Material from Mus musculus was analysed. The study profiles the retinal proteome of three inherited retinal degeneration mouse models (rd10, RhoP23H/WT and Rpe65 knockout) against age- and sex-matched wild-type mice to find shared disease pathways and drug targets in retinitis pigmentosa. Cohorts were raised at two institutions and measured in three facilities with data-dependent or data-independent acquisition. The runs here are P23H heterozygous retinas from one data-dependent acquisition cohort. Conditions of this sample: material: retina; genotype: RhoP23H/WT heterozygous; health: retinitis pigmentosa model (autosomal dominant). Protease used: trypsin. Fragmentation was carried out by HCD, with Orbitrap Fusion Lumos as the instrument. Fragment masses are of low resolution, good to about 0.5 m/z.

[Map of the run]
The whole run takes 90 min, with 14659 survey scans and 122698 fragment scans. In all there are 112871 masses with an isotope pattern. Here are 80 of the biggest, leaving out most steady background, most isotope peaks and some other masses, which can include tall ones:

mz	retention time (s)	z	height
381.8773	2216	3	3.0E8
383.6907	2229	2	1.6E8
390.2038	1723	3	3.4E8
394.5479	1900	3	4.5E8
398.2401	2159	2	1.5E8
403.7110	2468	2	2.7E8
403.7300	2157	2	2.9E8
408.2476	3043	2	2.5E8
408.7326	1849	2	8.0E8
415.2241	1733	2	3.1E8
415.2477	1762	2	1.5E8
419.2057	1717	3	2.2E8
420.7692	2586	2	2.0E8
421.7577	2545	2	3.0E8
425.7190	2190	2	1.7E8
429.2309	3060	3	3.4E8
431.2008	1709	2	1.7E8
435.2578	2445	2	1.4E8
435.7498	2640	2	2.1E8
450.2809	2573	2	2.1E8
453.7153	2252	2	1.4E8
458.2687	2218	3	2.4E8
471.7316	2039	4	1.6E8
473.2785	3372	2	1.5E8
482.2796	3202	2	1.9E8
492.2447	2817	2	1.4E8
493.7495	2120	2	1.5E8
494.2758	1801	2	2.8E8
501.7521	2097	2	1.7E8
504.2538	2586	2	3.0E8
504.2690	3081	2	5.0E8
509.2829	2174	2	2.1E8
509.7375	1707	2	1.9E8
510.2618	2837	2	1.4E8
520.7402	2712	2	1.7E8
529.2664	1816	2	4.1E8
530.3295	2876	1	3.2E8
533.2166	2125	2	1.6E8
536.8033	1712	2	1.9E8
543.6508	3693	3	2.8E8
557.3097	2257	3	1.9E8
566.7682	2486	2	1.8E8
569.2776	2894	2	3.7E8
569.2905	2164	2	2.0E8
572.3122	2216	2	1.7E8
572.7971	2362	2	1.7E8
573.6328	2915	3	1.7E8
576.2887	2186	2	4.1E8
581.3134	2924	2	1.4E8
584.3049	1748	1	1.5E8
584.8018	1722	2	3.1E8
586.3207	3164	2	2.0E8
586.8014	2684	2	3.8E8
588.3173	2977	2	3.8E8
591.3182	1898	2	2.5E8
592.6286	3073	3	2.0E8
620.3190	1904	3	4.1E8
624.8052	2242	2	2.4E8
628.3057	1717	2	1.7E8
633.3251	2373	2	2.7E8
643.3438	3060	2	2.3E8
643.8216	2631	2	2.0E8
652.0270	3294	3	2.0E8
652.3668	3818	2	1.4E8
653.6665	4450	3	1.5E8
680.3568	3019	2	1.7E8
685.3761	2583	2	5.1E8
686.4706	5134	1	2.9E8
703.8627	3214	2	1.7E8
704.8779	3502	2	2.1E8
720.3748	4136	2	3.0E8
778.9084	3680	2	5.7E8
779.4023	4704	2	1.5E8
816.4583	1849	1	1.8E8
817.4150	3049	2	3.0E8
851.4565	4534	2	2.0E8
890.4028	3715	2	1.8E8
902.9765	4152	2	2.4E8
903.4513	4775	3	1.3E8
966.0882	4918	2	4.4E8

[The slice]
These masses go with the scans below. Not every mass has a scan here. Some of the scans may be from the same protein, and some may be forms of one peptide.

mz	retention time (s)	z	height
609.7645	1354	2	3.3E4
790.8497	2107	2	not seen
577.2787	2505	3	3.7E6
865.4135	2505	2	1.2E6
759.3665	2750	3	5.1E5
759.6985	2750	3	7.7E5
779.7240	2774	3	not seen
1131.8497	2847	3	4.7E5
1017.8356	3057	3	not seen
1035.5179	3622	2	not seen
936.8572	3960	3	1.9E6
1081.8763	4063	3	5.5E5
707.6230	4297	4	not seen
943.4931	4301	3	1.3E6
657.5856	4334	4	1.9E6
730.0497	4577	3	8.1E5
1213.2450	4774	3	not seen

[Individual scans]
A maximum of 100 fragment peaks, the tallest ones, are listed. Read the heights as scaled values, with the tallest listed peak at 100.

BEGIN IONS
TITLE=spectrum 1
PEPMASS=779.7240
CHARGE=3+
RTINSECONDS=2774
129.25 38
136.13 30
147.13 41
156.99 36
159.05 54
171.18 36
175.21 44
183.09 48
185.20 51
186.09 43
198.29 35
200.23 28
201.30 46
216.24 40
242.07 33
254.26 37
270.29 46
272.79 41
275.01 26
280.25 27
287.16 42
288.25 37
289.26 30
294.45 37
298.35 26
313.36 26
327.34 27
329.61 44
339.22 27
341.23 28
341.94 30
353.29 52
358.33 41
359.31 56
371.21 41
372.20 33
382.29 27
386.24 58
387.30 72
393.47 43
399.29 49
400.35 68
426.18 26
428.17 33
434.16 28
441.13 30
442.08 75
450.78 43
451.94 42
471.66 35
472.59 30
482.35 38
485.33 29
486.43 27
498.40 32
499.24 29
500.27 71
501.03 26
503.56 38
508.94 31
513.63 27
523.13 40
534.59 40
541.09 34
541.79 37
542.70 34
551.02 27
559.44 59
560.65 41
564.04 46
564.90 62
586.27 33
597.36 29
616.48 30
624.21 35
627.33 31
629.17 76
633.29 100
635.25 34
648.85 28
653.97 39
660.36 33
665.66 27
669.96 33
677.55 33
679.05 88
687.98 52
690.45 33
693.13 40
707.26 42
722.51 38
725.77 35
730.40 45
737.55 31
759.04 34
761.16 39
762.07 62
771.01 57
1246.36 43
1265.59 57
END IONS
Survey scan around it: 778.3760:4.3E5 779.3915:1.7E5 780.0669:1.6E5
Top candidate: LSASEALGSAALPSHSSAISQHSK with an M+1 precursor
Confidence in the match: about even
Ion assignments: 147.13 -> y1, 201.30 -> b2, 280.25 -> b6^2+, 341.23 -> b4-18, 359.31 -> b4, 371.21 -> y3, 559.44 -> b6, 586.27 -> y5, 633.29 -> y12^2+, 725.77 -> y14^2+, 761.16 -> y15^2+, 1265.59 -> y12

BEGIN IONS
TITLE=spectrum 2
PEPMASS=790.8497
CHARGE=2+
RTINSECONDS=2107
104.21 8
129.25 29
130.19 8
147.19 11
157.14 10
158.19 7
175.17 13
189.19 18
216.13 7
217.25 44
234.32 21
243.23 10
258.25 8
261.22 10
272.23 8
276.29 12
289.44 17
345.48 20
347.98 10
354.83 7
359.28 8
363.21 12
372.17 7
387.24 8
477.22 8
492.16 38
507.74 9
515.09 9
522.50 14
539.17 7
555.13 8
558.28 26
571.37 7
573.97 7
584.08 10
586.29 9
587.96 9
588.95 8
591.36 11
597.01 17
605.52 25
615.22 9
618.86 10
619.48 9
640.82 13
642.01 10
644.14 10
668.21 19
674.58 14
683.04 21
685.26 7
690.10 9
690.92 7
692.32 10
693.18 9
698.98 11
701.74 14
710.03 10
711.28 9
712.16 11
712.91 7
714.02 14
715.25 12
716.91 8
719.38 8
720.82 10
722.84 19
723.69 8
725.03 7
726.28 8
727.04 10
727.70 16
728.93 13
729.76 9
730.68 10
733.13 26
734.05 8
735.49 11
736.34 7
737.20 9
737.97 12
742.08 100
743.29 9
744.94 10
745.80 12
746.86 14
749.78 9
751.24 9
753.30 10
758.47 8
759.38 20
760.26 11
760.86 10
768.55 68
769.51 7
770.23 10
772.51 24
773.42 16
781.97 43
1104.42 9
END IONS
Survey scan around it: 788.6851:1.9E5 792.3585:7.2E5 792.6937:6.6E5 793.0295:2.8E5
Top candidate: SEMENQEQIEESK
Confidence in the match: highly likely
Ion assignments: 104.21 -> imm. M, 129.25 -> y1-18, 147.19 -> y1, 189.19 -> a2, 216.13 -> y2-18, 217.25 -> b2, 234.32 -> y2, 363.21 -> y3, 477.22 -> b4, 492.16 -> y4, 591.36 -> b5, 605.52 -> y5, 683.04 -> y11^2+, 719.38 -> b6, 781.97 -> p-18^2+

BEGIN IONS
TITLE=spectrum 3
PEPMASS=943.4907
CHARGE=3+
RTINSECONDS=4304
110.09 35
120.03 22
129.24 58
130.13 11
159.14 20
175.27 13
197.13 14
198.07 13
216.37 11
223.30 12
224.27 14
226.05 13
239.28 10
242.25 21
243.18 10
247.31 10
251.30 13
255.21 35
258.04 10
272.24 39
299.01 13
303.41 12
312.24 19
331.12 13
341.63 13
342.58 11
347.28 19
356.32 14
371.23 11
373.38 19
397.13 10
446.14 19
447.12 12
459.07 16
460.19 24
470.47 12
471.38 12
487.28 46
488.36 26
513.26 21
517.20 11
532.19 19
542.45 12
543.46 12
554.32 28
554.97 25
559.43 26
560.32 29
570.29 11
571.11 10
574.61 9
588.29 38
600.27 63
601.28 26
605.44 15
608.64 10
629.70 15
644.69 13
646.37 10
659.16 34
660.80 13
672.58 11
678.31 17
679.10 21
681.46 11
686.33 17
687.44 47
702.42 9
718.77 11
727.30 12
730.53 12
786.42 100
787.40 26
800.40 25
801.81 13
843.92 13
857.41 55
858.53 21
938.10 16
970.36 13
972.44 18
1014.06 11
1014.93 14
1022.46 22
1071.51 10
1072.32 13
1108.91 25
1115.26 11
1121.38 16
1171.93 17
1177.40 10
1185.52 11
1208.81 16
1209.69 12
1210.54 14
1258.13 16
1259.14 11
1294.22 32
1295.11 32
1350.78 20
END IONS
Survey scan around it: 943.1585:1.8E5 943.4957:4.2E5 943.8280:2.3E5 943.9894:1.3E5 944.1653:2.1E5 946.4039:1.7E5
Top candidate: KLGC[+57.0215]EVLGVSVDSQ[+0.9840]FTHLAWINTPR
Confidence in the match: about even
Alternatives: KLGC[+57.0215]EVLGVSVDSQFTHLAWIN[+0.9840]TPR, less likely
These differ only in where the modification sits.
Ion assignments (first sequence): 110.09 -> imm. H, 120.03 -> imm. F, 159.14 -> imm. W, 242.25 -> b2, 272.24 -> y2, 487.28 -> y4, 554.32 -> y9^2+, 560.32 -> a5, 570.29 -> b5-18, 588.29 -> b5, 600.27 -> y5, 601.28 -> y5 M+1, 678.31 -> y11^2+, 687.44 -> b6, 786.42 -> y6, 787.40 -> y6 M+1, 800.40 -> b7, 843.92 -> y14^2+, 857.41 -> b8 or y7, 1014.93 -> y18^2+, 1022.46 -> b19^2+, 1071.51 -> y19^2+, 1115.26 -> b20^2+, 1121.38 -> y20^2+, 1185.52 -> y21^2+, 1294.22 -> y23^2+, 1350.78 -> y24^2+

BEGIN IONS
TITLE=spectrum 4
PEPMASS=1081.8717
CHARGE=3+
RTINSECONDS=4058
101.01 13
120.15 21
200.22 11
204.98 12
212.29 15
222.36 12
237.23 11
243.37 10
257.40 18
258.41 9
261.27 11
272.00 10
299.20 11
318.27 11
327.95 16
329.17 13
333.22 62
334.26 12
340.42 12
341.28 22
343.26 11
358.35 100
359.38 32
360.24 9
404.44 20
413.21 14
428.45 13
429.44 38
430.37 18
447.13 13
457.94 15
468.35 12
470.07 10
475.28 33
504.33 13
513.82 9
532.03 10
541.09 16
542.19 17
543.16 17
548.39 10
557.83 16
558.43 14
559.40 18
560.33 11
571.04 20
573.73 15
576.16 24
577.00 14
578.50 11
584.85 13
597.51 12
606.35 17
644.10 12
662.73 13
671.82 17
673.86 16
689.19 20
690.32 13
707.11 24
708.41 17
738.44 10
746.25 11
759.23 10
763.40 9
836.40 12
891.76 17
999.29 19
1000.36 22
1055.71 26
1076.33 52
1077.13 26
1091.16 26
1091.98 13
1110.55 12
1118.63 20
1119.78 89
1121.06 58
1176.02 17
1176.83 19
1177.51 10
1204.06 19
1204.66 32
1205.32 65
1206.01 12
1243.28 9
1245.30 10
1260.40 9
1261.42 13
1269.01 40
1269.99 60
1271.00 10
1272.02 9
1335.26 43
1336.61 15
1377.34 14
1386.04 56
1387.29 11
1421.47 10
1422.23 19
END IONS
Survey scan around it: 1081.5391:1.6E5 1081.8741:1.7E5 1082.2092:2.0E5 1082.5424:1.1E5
Top candidate: FGQAATMEGIGAIGGTPPAFN[+0.9840]RPAPGAEFAPNK
Confidence in the match: less likely
Alternatives: FGQAATMEGIGAIGGTPPAFNRPAPGAEFAPN[+0.9840]K, less likely
These differ only in where the modification sits.
Ion assignments (first sequence): 120.15 -> imm. F, 204.98 -> b2, 261.27 -> y2, 333.22 -> b3, 358.35 -> y3, 359.38 -> y3 M+1, 429.44 -> y4, 475.28 -> b5, 558.43 -> y5-18 or b6-18, 576.16 -> y5 or b6, 836.40 -> b8, 891.76 -> y17^2+, 999.29 -> y20^2+, 1055.71 -> y21^2+, 1076.33 -> p-18^3+, 1091.16 -> y22^2+, 1119.78 -> y23^2+, 1176.02 -> y24^2+, 1204.66 -> y25^2+, 1269.01 -> y26^2+, 1269.99 -> b27^2+

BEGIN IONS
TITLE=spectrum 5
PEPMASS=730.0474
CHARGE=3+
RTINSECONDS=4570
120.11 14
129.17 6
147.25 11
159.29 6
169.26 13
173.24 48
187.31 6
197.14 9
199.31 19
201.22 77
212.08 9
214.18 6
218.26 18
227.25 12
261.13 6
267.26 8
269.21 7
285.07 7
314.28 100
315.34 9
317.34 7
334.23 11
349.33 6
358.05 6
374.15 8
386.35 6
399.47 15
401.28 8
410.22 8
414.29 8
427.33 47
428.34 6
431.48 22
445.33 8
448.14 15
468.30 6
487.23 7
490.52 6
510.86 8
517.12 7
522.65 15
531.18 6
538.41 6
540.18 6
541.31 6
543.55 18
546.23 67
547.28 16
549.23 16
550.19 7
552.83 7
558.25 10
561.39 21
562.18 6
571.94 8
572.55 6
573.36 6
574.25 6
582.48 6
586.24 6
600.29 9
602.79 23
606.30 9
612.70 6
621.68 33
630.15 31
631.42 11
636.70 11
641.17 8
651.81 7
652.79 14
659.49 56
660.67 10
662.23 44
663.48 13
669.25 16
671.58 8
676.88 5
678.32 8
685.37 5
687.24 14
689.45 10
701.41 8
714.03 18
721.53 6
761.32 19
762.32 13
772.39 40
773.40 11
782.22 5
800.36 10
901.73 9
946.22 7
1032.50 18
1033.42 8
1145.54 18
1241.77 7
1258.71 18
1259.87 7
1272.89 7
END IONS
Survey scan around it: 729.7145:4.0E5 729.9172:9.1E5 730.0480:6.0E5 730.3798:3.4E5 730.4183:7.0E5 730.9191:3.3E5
Top candidate: ASAFALQEQPVVNAVIDDATK with an M+1 precursor
Confidence in the match: more likely than not
Alternatives: ASAFALQEQPVVN[+0.9840]AVIDDATK, less likely
Ion assignments (first sequence): 120.11 -> imm. F, 147.25 -> y1, 212.08 -> b3-18, 448.14 -> b5, 531.18 -> y5-18, 549.23 -> y5, 550.19 -> y5 M+1, 561.39 -> b6, 571.94 -> b11^2+, 621.68 -> y12^2+ or b12^2+, 662.23 -> y6, 669.25 -> b13-18^2+, 678.32 -> b13^2+, 685.37 -> y13^2+, 689.45 -> b7, 714.03 -> b14^2+, 761.32 -> y7, 800.36 -> b8-18

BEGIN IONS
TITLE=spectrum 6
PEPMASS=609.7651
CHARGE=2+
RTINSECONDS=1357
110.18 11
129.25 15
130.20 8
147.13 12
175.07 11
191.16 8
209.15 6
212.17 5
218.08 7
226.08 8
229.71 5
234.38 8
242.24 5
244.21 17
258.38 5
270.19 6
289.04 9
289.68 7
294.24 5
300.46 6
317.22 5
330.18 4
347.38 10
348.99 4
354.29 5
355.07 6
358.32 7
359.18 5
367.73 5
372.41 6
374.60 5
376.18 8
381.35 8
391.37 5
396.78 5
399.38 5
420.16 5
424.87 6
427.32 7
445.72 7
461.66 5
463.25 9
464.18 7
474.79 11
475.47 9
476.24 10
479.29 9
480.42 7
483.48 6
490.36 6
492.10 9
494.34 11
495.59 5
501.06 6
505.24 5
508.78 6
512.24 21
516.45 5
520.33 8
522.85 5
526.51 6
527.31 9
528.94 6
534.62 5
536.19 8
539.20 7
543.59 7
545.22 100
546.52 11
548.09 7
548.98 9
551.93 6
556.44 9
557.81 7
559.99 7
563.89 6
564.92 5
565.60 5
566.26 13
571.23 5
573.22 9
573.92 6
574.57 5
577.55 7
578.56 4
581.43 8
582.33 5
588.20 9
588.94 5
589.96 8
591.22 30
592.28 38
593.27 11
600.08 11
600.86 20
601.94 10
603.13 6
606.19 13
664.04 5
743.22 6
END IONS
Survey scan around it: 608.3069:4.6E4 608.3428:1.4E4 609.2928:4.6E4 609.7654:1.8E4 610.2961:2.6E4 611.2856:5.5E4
Top candidate: SMQEHTTDNR
Confidence in the match: more likely than not
Ion assignments: 110.18 -> imm. H, 175.07 -> y1, 289.04 -> y2, 476.24 -> b4, 505.24 -> y4, 566.26 -> y9^2+, 588.20 -> y5-18, 600.86 -> p-18^2+, 606.19 -> y5, 743.22 -> y6

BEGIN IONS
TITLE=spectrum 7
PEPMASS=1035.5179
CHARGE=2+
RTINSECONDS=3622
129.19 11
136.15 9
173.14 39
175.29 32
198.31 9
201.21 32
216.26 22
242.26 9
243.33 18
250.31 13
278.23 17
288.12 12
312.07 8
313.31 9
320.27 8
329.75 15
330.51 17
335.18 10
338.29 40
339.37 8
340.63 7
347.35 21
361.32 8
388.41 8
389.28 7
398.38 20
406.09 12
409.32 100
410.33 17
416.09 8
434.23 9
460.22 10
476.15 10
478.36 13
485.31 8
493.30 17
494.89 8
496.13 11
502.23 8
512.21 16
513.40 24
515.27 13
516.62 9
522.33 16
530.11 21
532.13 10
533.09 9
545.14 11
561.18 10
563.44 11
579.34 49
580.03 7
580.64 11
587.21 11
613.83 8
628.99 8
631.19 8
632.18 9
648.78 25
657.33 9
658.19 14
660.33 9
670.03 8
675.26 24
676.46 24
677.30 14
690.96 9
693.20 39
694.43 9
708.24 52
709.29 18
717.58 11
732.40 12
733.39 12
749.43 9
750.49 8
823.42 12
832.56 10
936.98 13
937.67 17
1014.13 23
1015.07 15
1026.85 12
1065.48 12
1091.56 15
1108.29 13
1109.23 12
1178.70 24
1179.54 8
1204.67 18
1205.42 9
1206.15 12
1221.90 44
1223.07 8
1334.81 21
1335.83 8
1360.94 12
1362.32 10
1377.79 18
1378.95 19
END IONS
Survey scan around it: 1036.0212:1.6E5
Top candidate: SLSQNYGVLK[+43.0058]NDEGIAYR
Confidence in the match: highly likely
Ion assignments: 136.15 -> imm. Y, 173.14 -> a2, 175.29 -> y1, 201.21 -> b2, 288.12 -> b3, 320.27 -> y2-18, 338.29 -> y2, 388.41 -> a4, 398.38 -> b4-18, 409.32 -> y3, 410.33 -> y3 M+1, 416.09 -> b4, 502.23 -> a5, 512.21 -> b5-18, 513.40 -> b5-17, 522.33 -> y4, 579.34 -> y5, 675.26 -> b6-18, 693.20 -> b6, 708.24 -> y6, 709.29 -> y6 M+1, 732.40 -> b7-18, 823.42 -> y7, 832.56 -> b8-17, 937.67 -> y8, 1026.85 -> p-18^2+, 1091.56 -> y9-17, 1204.67 -> y10-17, 1221.90 -> y10, 1223.07 -> y10 M+1, 1377.79 -> y12

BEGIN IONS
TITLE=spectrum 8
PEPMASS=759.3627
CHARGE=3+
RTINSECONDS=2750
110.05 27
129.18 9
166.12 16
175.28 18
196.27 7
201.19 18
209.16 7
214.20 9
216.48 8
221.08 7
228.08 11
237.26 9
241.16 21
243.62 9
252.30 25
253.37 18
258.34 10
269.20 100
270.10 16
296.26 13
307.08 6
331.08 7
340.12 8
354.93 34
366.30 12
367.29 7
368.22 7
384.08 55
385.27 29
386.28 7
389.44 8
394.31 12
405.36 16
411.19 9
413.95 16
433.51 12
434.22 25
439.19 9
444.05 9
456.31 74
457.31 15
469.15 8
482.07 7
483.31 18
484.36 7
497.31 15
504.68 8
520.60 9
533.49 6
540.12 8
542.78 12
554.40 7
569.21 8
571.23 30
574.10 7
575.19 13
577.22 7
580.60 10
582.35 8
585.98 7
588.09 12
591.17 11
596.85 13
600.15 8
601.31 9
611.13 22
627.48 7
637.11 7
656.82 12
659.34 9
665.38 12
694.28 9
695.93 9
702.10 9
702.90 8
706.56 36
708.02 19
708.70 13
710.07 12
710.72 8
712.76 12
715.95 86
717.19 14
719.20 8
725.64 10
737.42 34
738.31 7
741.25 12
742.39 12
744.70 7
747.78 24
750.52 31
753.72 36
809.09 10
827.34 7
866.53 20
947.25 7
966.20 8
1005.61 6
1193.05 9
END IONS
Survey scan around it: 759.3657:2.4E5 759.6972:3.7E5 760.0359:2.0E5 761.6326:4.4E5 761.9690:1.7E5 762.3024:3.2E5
Top candidate: MHDLNTDQENLVGTHDAPIR
Confidence in the match: almost certain
Ion assignments: 110.05 -> imm. H, 175.28 -> y1, 241.16 -> a2, 269.20 -> b2, 354.93 -> y6^2+, 368.22 -> y3-17, 384.08 -> b3, 405.36 -> y7^2+ or b7-18^2+, 456.31 -> y4, 457.31 -> y4 M+1, 483.31 -> y9^2+, 497.31 -> b4, 540.12 -> y10^2+, 542.78 -> b9^2+, 554.40 -> y5-17, 571.23 -> y5, 596.85 -> y11^2+, 600.15 -> b10^2+, 611.13 -> b5, 694.28 -> b6-18, 715.95 -> y19^3+, 725.64 -> y13^2+ or b13-18^2+, 753.72 -> p-18^3+, 827.34 -> b7, 866.53 -> y8, 947.25 -> y17^2+

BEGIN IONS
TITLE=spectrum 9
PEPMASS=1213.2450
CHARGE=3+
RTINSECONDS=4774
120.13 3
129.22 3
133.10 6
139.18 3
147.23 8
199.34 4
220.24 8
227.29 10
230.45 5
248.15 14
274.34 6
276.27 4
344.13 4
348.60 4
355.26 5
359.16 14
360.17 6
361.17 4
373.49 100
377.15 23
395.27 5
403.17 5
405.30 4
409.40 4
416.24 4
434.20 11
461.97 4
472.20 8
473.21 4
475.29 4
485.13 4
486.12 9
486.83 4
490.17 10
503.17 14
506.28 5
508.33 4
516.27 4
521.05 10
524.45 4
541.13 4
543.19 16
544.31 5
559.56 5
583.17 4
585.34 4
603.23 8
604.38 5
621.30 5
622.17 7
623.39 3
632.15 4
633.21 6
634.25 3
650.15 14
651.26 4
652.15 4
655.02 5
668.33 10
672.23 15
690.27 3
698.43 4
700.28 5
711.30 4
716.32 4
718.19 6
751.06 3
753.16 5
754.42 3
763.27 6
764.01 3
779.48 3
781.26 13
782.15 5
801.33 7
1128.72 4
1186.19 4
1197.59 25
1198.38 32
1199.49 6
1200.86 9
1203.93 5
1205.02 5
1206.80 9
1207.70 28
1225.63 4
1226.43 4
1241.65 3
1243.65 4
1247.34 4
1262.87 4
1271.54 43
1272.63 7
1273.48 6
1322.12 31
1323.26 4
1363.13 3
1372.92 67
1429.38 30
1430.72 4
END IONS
Top candidate: C[+57.0215]SEGSFLLTTFPRPVTVEPMDQ[+0.9840]LDDEEGLPEK
Confidence in the match: about even
Alternatives: C[+57.0215]SEGSFLLTTFPRPVTVEPMDQLDDEEGLPEK with an M+1 precursor, less likely
Deamidation and a 13C precursor both add about 1 Da.
Ion assignments (first sequence): 120.13 -> imm. F, 133.10 -> a1, 147.23 -> y1, 248.15 -> b2, 276.27 -> y2, 355.26 -> y3-18, 359.16 -> b3-18, 373.49 -> y3, 377.15 -> b3, 434.20 -> b4, 486.12 -> y4, 503.17 -> b5-18, 521.05 -> b5, 543.19 -> y5, 544.31 -> y5 M+1, 650.15 -> b6-18, 651.26 -> b6-18 M+1, 668.33 -> b6, 672.23 -> y6, 763.27 -> b7-18, 781.26 -> b7, 782.15 -> b7 M+1, 801.33 -> y7, 1198.38 -> y21^2+, 1225.63 -> b11-18, 1243.65 -> b11, 1271.54 -> y22^2+, 1322.12 -> y23^2+, 1372.92 -> y24^2+, 1429.38 -> y25^2+

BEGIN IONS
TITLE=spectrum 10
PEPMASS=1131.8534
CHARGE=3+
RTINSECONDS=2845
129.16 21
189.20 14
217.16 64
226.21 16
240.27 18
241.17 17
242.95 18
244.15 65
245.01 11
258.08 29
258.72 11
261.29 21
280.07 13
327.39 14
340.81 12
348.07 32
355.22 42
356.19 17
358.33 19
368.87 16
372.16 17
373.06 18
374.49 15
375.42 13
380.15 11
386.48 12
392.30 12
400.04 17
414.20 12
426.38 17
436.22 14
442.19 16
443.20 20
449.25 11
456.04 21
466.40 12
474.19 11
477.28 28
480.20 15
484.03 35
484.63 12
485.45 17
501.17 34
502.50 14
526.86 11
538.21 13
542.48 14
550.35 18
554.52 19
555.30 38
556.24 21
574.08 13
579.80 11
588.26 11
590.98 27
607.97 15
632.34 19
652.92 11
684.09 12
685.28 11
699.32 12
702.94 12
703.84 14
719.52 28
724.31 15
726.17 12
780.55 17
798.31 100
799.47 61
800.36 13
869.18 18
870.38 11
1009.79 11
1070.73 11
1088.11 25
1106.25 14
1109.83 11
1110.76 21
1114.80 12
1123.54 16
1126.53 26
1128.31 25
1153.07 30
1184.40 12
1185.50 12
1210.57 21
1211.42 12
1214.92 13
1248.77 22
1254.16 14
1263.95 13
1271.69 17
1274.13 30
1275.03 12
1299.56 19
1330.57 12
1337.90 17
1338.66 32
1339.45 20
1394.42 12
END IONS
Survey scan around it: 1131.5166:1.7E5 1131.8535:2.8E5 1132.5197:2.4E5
Top candidate: SEMENQEQIEESKEQESSSGGSLAPTVQ[+0.9840]EPK
Confidence in the match: more likely than not
Alternatives: SEMENQEQIEESKEQESSSGGSLAPTVQEPK with an M+1 precursor, less likely
Deamidation and a 13C precursor both add about 1 Da.
Ion assignments (first sequence): 129.16 -> y1-18, 189.20 -> a2, 217.16 -> b2, 226.21 -> y2-18, 244.15 -> y2, 348.07 -> b3, 355.22 -> y3-18, 373.06 -> y3, 477.28 -> b4, 1070.73 -> y10, 1153.07 -> y22^2+, 1271.69 -> y13, 1330.57 -> b11-17

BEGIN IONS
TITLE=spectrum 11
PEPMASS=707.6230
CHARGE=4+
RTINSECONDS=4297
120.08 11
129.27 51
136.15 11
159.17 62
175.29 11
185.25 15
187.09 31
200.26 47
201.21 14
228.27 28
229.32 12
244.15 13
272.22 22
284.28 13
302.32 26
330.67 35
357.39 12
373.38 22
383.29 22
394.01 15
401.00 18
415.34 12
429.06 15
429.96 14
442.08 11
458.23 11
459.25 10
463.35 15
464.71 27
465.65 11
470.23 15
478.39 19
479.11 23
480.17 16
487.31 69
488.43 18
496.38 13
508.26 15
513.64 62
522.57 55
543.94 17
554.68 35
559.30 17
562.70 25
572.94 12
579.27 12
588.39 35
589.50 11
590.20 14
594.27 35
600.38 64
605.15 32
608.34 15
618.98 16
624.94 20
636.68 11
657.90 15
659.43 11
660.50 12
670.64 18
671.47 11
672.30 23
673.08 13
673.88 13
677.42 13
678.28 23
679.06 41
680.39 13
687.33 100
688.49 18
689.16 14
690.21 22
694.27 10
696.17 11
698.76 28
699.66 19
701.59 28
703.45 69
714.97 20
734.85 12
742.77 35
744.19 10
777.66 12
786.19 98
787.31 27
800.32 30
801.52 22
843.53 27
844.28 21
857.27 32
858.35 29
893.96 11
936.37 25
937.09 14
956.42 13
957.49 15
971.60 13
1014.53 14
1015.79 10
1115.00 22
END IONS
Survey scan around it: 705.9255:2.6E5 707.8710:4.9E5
Top candidate: KLGC[+57.0215]EVLGVSVDSQFTHLAWINTPR
Confidence in the match: almost certain
Ion assignments: 120.08 -> imm. F, 159.17 -> imm. W, 187.09 -> y3^2+, 272.22 -> y2, 487.31 -> y4, 488.43 -> y4 M+1, 522.57 -> b10^2+, 588.39 -> b5, 589.50 -> b5 M+1, 600.38 -> y5, 657.90 -> y17^3+ or b18^3+, 687.33 -> b6, 688.49 -> b6 M+1, 703.45 -> p-18^4+, 742.77 -> y12^2+, 786.19 -> y6 or y13^2+, 800.32 -> b7, 843.53 -> y14^2+, 857.27 -> y7 or b8, 936.37 -> y16^2+, 956.42 -> b9, 1014.53 -> y18^2+

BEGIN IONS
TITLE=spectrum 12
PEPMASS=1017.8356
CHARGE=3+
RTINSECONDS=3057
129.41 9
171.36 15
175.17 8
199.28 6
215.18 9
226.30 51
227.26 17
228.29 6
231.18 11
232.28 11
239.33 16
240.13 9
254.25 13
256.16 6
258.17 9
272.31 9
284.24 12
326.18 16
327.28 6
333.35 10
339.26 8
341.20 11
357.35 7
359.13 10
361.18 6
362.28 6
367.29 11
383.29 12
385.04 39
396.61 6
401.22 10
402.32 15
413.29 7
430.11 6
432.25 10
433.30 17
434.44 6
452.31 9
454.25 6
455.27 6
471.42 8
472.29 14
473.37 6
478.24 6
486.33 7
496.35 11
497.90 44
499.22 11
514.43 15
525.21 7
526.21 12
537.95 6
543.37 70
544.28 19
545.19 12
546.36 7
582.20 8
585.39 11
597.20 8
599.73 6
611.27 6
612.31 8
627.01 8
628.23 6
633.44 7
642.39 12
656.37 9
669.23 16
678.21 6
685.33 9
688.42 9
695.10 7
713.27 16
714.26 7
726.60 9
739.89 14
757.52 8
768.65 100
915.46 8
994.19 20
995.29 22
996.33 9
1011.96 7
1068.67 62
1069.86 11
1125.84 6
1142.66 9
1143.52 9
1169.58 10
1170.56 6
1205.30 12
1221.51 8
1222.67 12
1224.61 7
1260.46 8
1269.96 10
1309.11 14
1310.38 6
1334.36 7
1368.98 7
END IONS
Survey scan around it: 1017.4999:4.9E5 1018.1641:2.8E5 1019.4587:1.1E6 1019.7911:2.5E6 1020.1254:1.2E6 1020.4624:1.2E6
Top candidate: LGLTEQASDPKPGASTEGSTEPEPQPLTGR with an M+1 precursor
Confidence in the match: highly likely
Ion assignments: 175.17 -> y1, 215.18 -> y2-17, 256.16 -> a3, 272.31 -> y5^2+, 284.24 -> b3, 333.35 -> y3, 367.29 -> b4-18, 385.04 -> y7^2+ or b4, 486.33 -> a5, 496.35 -> b5-18, 497.90 -> y9^2+, 514.43 -> b5, 543.37 -> y5, 544.28 -> y5 M+1, 642.39 -> b6, 656.37 -> y12^2+, 768.65 -> y7, 915.46 -> b9, 1068.67 -> y21^2+, 1169.58 -> y23^2+, 1205.30 -> y24^2+, 1224.61 -> y11

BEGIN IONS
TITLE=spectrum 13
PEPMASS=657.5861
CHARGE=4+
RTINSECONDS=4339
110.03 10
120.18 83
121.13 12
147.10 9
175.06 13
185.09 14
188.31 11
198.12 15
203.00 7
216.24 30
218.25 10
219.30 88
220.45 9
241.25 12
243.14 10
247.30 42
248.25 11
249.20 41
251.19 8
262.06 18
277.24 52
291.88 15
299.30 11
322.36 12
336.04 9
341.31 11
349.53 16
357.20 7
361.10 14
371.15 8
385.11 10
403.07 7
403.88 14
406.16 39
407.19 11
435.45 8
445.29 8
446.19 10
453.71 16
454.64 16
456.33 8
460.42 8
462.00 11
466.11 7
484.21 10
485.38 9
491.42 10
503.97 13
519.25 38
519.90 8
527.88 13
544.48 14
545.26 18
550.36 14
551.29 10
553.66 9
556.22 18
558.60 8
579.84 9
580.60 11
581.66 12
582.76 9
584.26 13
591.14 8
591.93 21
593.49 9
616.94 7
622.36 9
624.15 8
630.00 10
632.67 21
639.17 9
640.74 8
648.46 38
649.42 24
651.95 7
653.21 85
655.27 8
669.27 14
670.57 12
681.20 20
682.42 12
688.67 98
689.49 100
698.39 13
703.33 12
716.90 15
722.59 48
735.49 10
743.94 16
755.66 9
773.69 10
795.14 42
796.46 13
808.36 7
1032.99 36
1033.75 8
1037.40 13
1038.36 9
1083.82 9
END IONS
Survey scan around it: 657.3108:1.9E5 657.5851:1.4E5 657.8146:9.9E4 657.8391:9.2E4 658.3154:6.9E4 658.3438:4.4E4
Top candidate: VFNTTPDDLDLHVIYDVSHNIAK with an M+1 precursor
Confidence in the match: highly likely
Ion assignments: 110.03 -> imm. H, 120.18 -> imm. F, 147.10 -> y1, 218.25 -> y2, 219.30 -> a2, 247.30 -> b2, 361.10 -> b3, 466.11 -> y12^3+, 545.26 -> b5-18, 630.00 -> y11^2+, 653.21 -> p-18^4+, 669.27 -> y6, 688.67 -> y18^3+, 698.39 -> y12^2+, 722.59 -> y19^3+, 1032.99 -> y18^2+

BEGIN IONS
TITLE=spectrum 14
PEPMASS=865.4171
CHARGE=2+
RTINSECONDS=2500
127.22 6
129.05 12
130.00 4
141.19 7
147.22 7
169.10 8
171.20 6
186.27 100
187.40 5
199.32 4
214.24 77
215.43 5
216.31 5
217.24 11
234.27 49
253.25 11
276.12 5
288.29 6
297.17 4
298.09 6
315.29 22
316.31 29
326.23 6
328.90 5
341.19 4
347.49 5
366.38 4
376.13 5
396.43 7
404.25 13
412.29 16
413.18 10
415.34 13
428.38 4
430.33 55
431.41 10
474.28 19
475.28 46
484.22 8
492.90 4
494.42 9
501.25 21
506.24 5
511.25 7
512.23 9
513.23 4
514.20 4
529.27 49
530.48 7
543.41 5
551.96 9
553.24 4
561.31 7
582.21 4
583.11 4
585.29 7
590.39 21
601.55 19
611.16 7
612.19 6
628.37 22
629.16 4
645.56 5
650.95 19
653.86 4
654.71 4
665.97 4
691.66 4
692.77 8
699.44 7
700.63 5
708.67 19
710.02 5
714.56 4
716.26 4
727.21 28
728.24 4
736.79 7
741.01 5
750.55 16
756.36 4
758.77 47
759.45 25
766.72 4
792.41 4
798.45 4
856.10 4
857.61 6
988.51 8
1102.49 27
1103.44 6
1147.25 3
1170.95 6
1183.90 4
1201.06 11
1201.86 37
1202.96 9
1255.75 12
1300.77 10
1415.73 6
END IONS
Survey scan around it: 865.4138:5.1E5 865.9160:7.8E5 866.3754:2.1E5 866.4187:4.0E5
Top candidate: NVTDVVNTC[+57.0215]HDAGISK
Confidence in the match: almost certain
Ion assignments: 129.05 -> y1-18, 147.22 -> y1, 186.27 -> a2, 214.24 -> b2, 217.24 -> y2-17, 234.27 -> y2, 297.17 -> b3-18, 298.09 -> b3-17, 315.29 -> b3, 347.49 -> y3, 404.25 -> y4, 412.29 -> b4-18, 430.33 -> b4, 431.41 -> b4 M+1, 475.28 -> y5, 501.25 -> a5, 511.25 -> b5-18, 512.23 -> b5-17, 529.27 -> b5, 551.96 -> y10^2+, 590.39 -> y6, 601.55 -> y11^2+, 628.37 -> b6, 650.95 -> y12^2+, 708.67 -> y13^2+, 714.56 -> a7, 727.21 -> y7, 728.24 -> y7 M+1, 758.77 -> y14^2+, 988.51 -> y9, 1102.49 -> y10, 1103.44 -> y10 M+1, 1201.86 -> y11, 1202.96 -> y11 M+1, 1255.75 -> b11, 1300.77 -> y12, 1415.73 -> y13

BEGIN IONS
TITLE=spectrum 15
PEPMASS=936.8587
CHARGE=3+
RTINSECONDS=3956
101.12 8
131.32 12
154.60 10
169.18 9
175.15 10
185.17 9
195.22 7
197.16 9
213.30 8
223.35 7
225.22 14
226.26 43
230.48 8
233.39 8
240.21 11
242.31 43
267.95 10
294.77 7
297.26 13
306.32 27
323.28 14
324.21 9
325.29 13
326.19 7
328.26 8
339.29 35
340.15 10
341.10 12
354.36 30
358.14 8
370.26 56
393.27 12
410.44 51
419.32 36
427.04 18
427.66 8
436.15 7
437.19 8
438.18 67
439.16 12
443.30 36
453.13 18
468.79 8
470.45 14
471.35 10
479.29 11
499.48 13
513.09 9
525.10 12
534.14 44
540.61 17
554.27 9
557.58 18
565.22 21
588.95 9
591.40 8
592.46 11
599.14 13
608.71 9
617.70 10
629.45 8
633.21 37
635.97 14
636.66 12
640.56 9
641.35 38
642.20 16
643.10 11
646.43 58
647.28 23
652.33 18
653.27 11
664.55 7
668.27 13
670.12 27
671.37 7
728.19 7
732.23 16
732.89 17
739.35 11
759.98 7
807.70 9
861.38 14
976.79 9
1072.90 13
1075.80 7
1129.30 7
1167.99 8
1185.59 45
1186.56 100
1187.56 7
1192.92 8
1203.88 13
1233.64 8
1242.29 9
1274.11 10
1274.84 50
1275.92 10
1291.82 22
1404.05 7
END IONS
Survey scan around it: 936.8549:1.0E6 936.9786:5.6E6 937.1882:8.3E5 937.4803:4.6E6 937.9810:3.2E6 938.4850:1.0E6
Top candidate: not identified

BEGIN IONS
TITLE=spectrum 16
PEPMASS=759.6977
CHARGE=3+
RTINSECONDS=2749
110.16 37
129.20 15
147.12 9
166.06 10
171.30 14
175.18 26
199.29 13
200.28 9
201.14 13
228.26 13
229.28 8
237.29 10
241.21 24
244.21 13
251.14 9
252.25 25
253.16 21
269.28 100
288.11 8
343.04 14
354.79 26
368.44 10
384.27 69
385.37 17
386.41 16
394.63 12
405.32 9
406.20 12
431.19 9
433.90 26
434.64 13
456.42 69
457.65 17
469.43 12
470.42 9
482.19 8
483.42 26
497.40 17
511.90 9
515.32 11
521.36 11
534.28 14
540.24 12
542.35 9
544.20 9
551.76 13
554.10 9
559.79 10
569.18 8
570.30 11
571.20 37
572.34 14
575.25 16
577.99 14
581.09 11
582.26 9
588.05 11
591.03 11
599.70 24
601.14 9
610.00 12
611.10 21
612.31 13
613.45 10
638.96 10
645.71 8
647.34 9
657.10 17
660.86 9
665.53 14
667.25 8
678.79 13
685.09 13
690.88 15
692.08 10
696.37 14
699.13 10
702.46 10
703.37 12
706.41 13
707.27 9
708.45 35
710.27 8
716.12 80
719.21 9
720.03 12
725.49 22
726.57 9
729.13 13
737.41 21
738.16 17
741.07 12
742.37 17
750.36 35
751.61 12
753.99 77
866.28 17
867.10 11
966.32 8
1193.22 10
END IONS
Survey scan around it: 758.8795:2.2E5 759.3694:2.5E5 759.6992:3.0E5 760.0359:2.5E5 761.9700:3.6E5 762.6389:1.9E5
Top candidate: MHDLNTDQENLVGTHDAPIR with an M+1 precursor
Confidence in the match: highly likely
Ion assignments: 110.16 -> imm. H, 175.18 -> y1, 241.21 -> a2, 251.14 -> b2-18, 269.28 -> b2, 288.11 -> y2, 384.27 -> b3, 456.42 -> y4, 497.40 -> b4, 571.20 -> y5, 572.34 -> y5 M+1, 708.45 -> y6, 716.12 -> y19^3+, 725.49 -> y13^2+ or b13-18^2+

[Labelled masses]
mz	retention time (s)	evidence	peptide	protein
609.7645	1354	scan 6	SMQEHTTDNR (uncertain)	Synj1, if the peptide is right
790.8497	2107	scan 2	SEMENQEQIEESK	Tmx3
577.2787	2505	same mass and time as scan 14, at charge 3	NVTDVVNTC[+57.0215]HDAGISK	Rtcb
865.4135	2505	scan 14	NVTDVVNTC[+57.0215]HDAGISK	Rtcb
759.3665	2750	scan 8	MHDLNTDQENLVGTHDAPIR	Bub3
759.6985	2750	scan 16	MHDLNTDQENLVGTHDAPIR with an M+1 precursor	Bub3
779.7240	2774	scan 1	LSASEALGSAALPSHSSAISQHSK with an M+1 precursor (uncertain)	Kgd4, if the peptide is right
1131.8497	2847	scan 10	SEMENQEQIEESKEQESSSGGSLAPTVQ[+0.9840]EPK (uncertain)	Tmx3
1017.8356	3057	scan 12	LGLTEQASDPKPGASTEGSTEPEPQPLTGR with an M+1 precursor	Terf2ip
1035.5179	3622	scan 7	SLSQNYGVLK[+43.0058]NDEGIAYR	Prdx2
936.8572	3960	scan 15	unlabelled	-
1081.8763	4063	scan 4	FGQAATMEGIGAIGGTPPAFN[+0.9840]RPAPGAEFAPNK (only a guess)	Nono, if the peptide is right
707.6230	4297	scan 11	KLGC[+57.0215]EVLGVSVDSQFTHLAWINTPR	Prdx2
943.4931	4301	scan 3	KLGC[+57.0215]EVLGVSVDSQ[+0.9840]FTHLAWINTPR (only a guess)	Prdx2, if the peptide is right
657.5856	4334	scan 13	VFNTTPDDLDLHVIYDVSHNIAK with an M+1 precursor	Rtcb
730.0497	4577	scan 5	ASAFALQEQPVVNAVIDDATK with an M+1 precursor (modification uncertain)	Dlst
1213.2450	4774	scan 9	C[+57.0215]SEGSFLLTTFPRPVTVEPMDQ[+0.9840]LDDEEGLPEK (uncertain)	Nono

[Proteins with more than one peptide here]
- Scans 2 and 10: 2 peptides of Protein disulfide-isomerase TMX3 (Tmx3, Q8BXZ1). These scans cover residues 418-448 of its 456 residues.
- Scans 7 and 11: 2 peptides of Peroxiredoxin-2 (Prdx2, Q61171). These scans cover residues 67-91 and 110-127 of its 198 residues. Scan 3 may belong here too.
- Scans 13 and 14: 2 peptides of RNA-splicing ligase RtcB homolog (Rtcb, Q99LF4). These scans cover residues 335-357 and 477-492 of its 505 residues.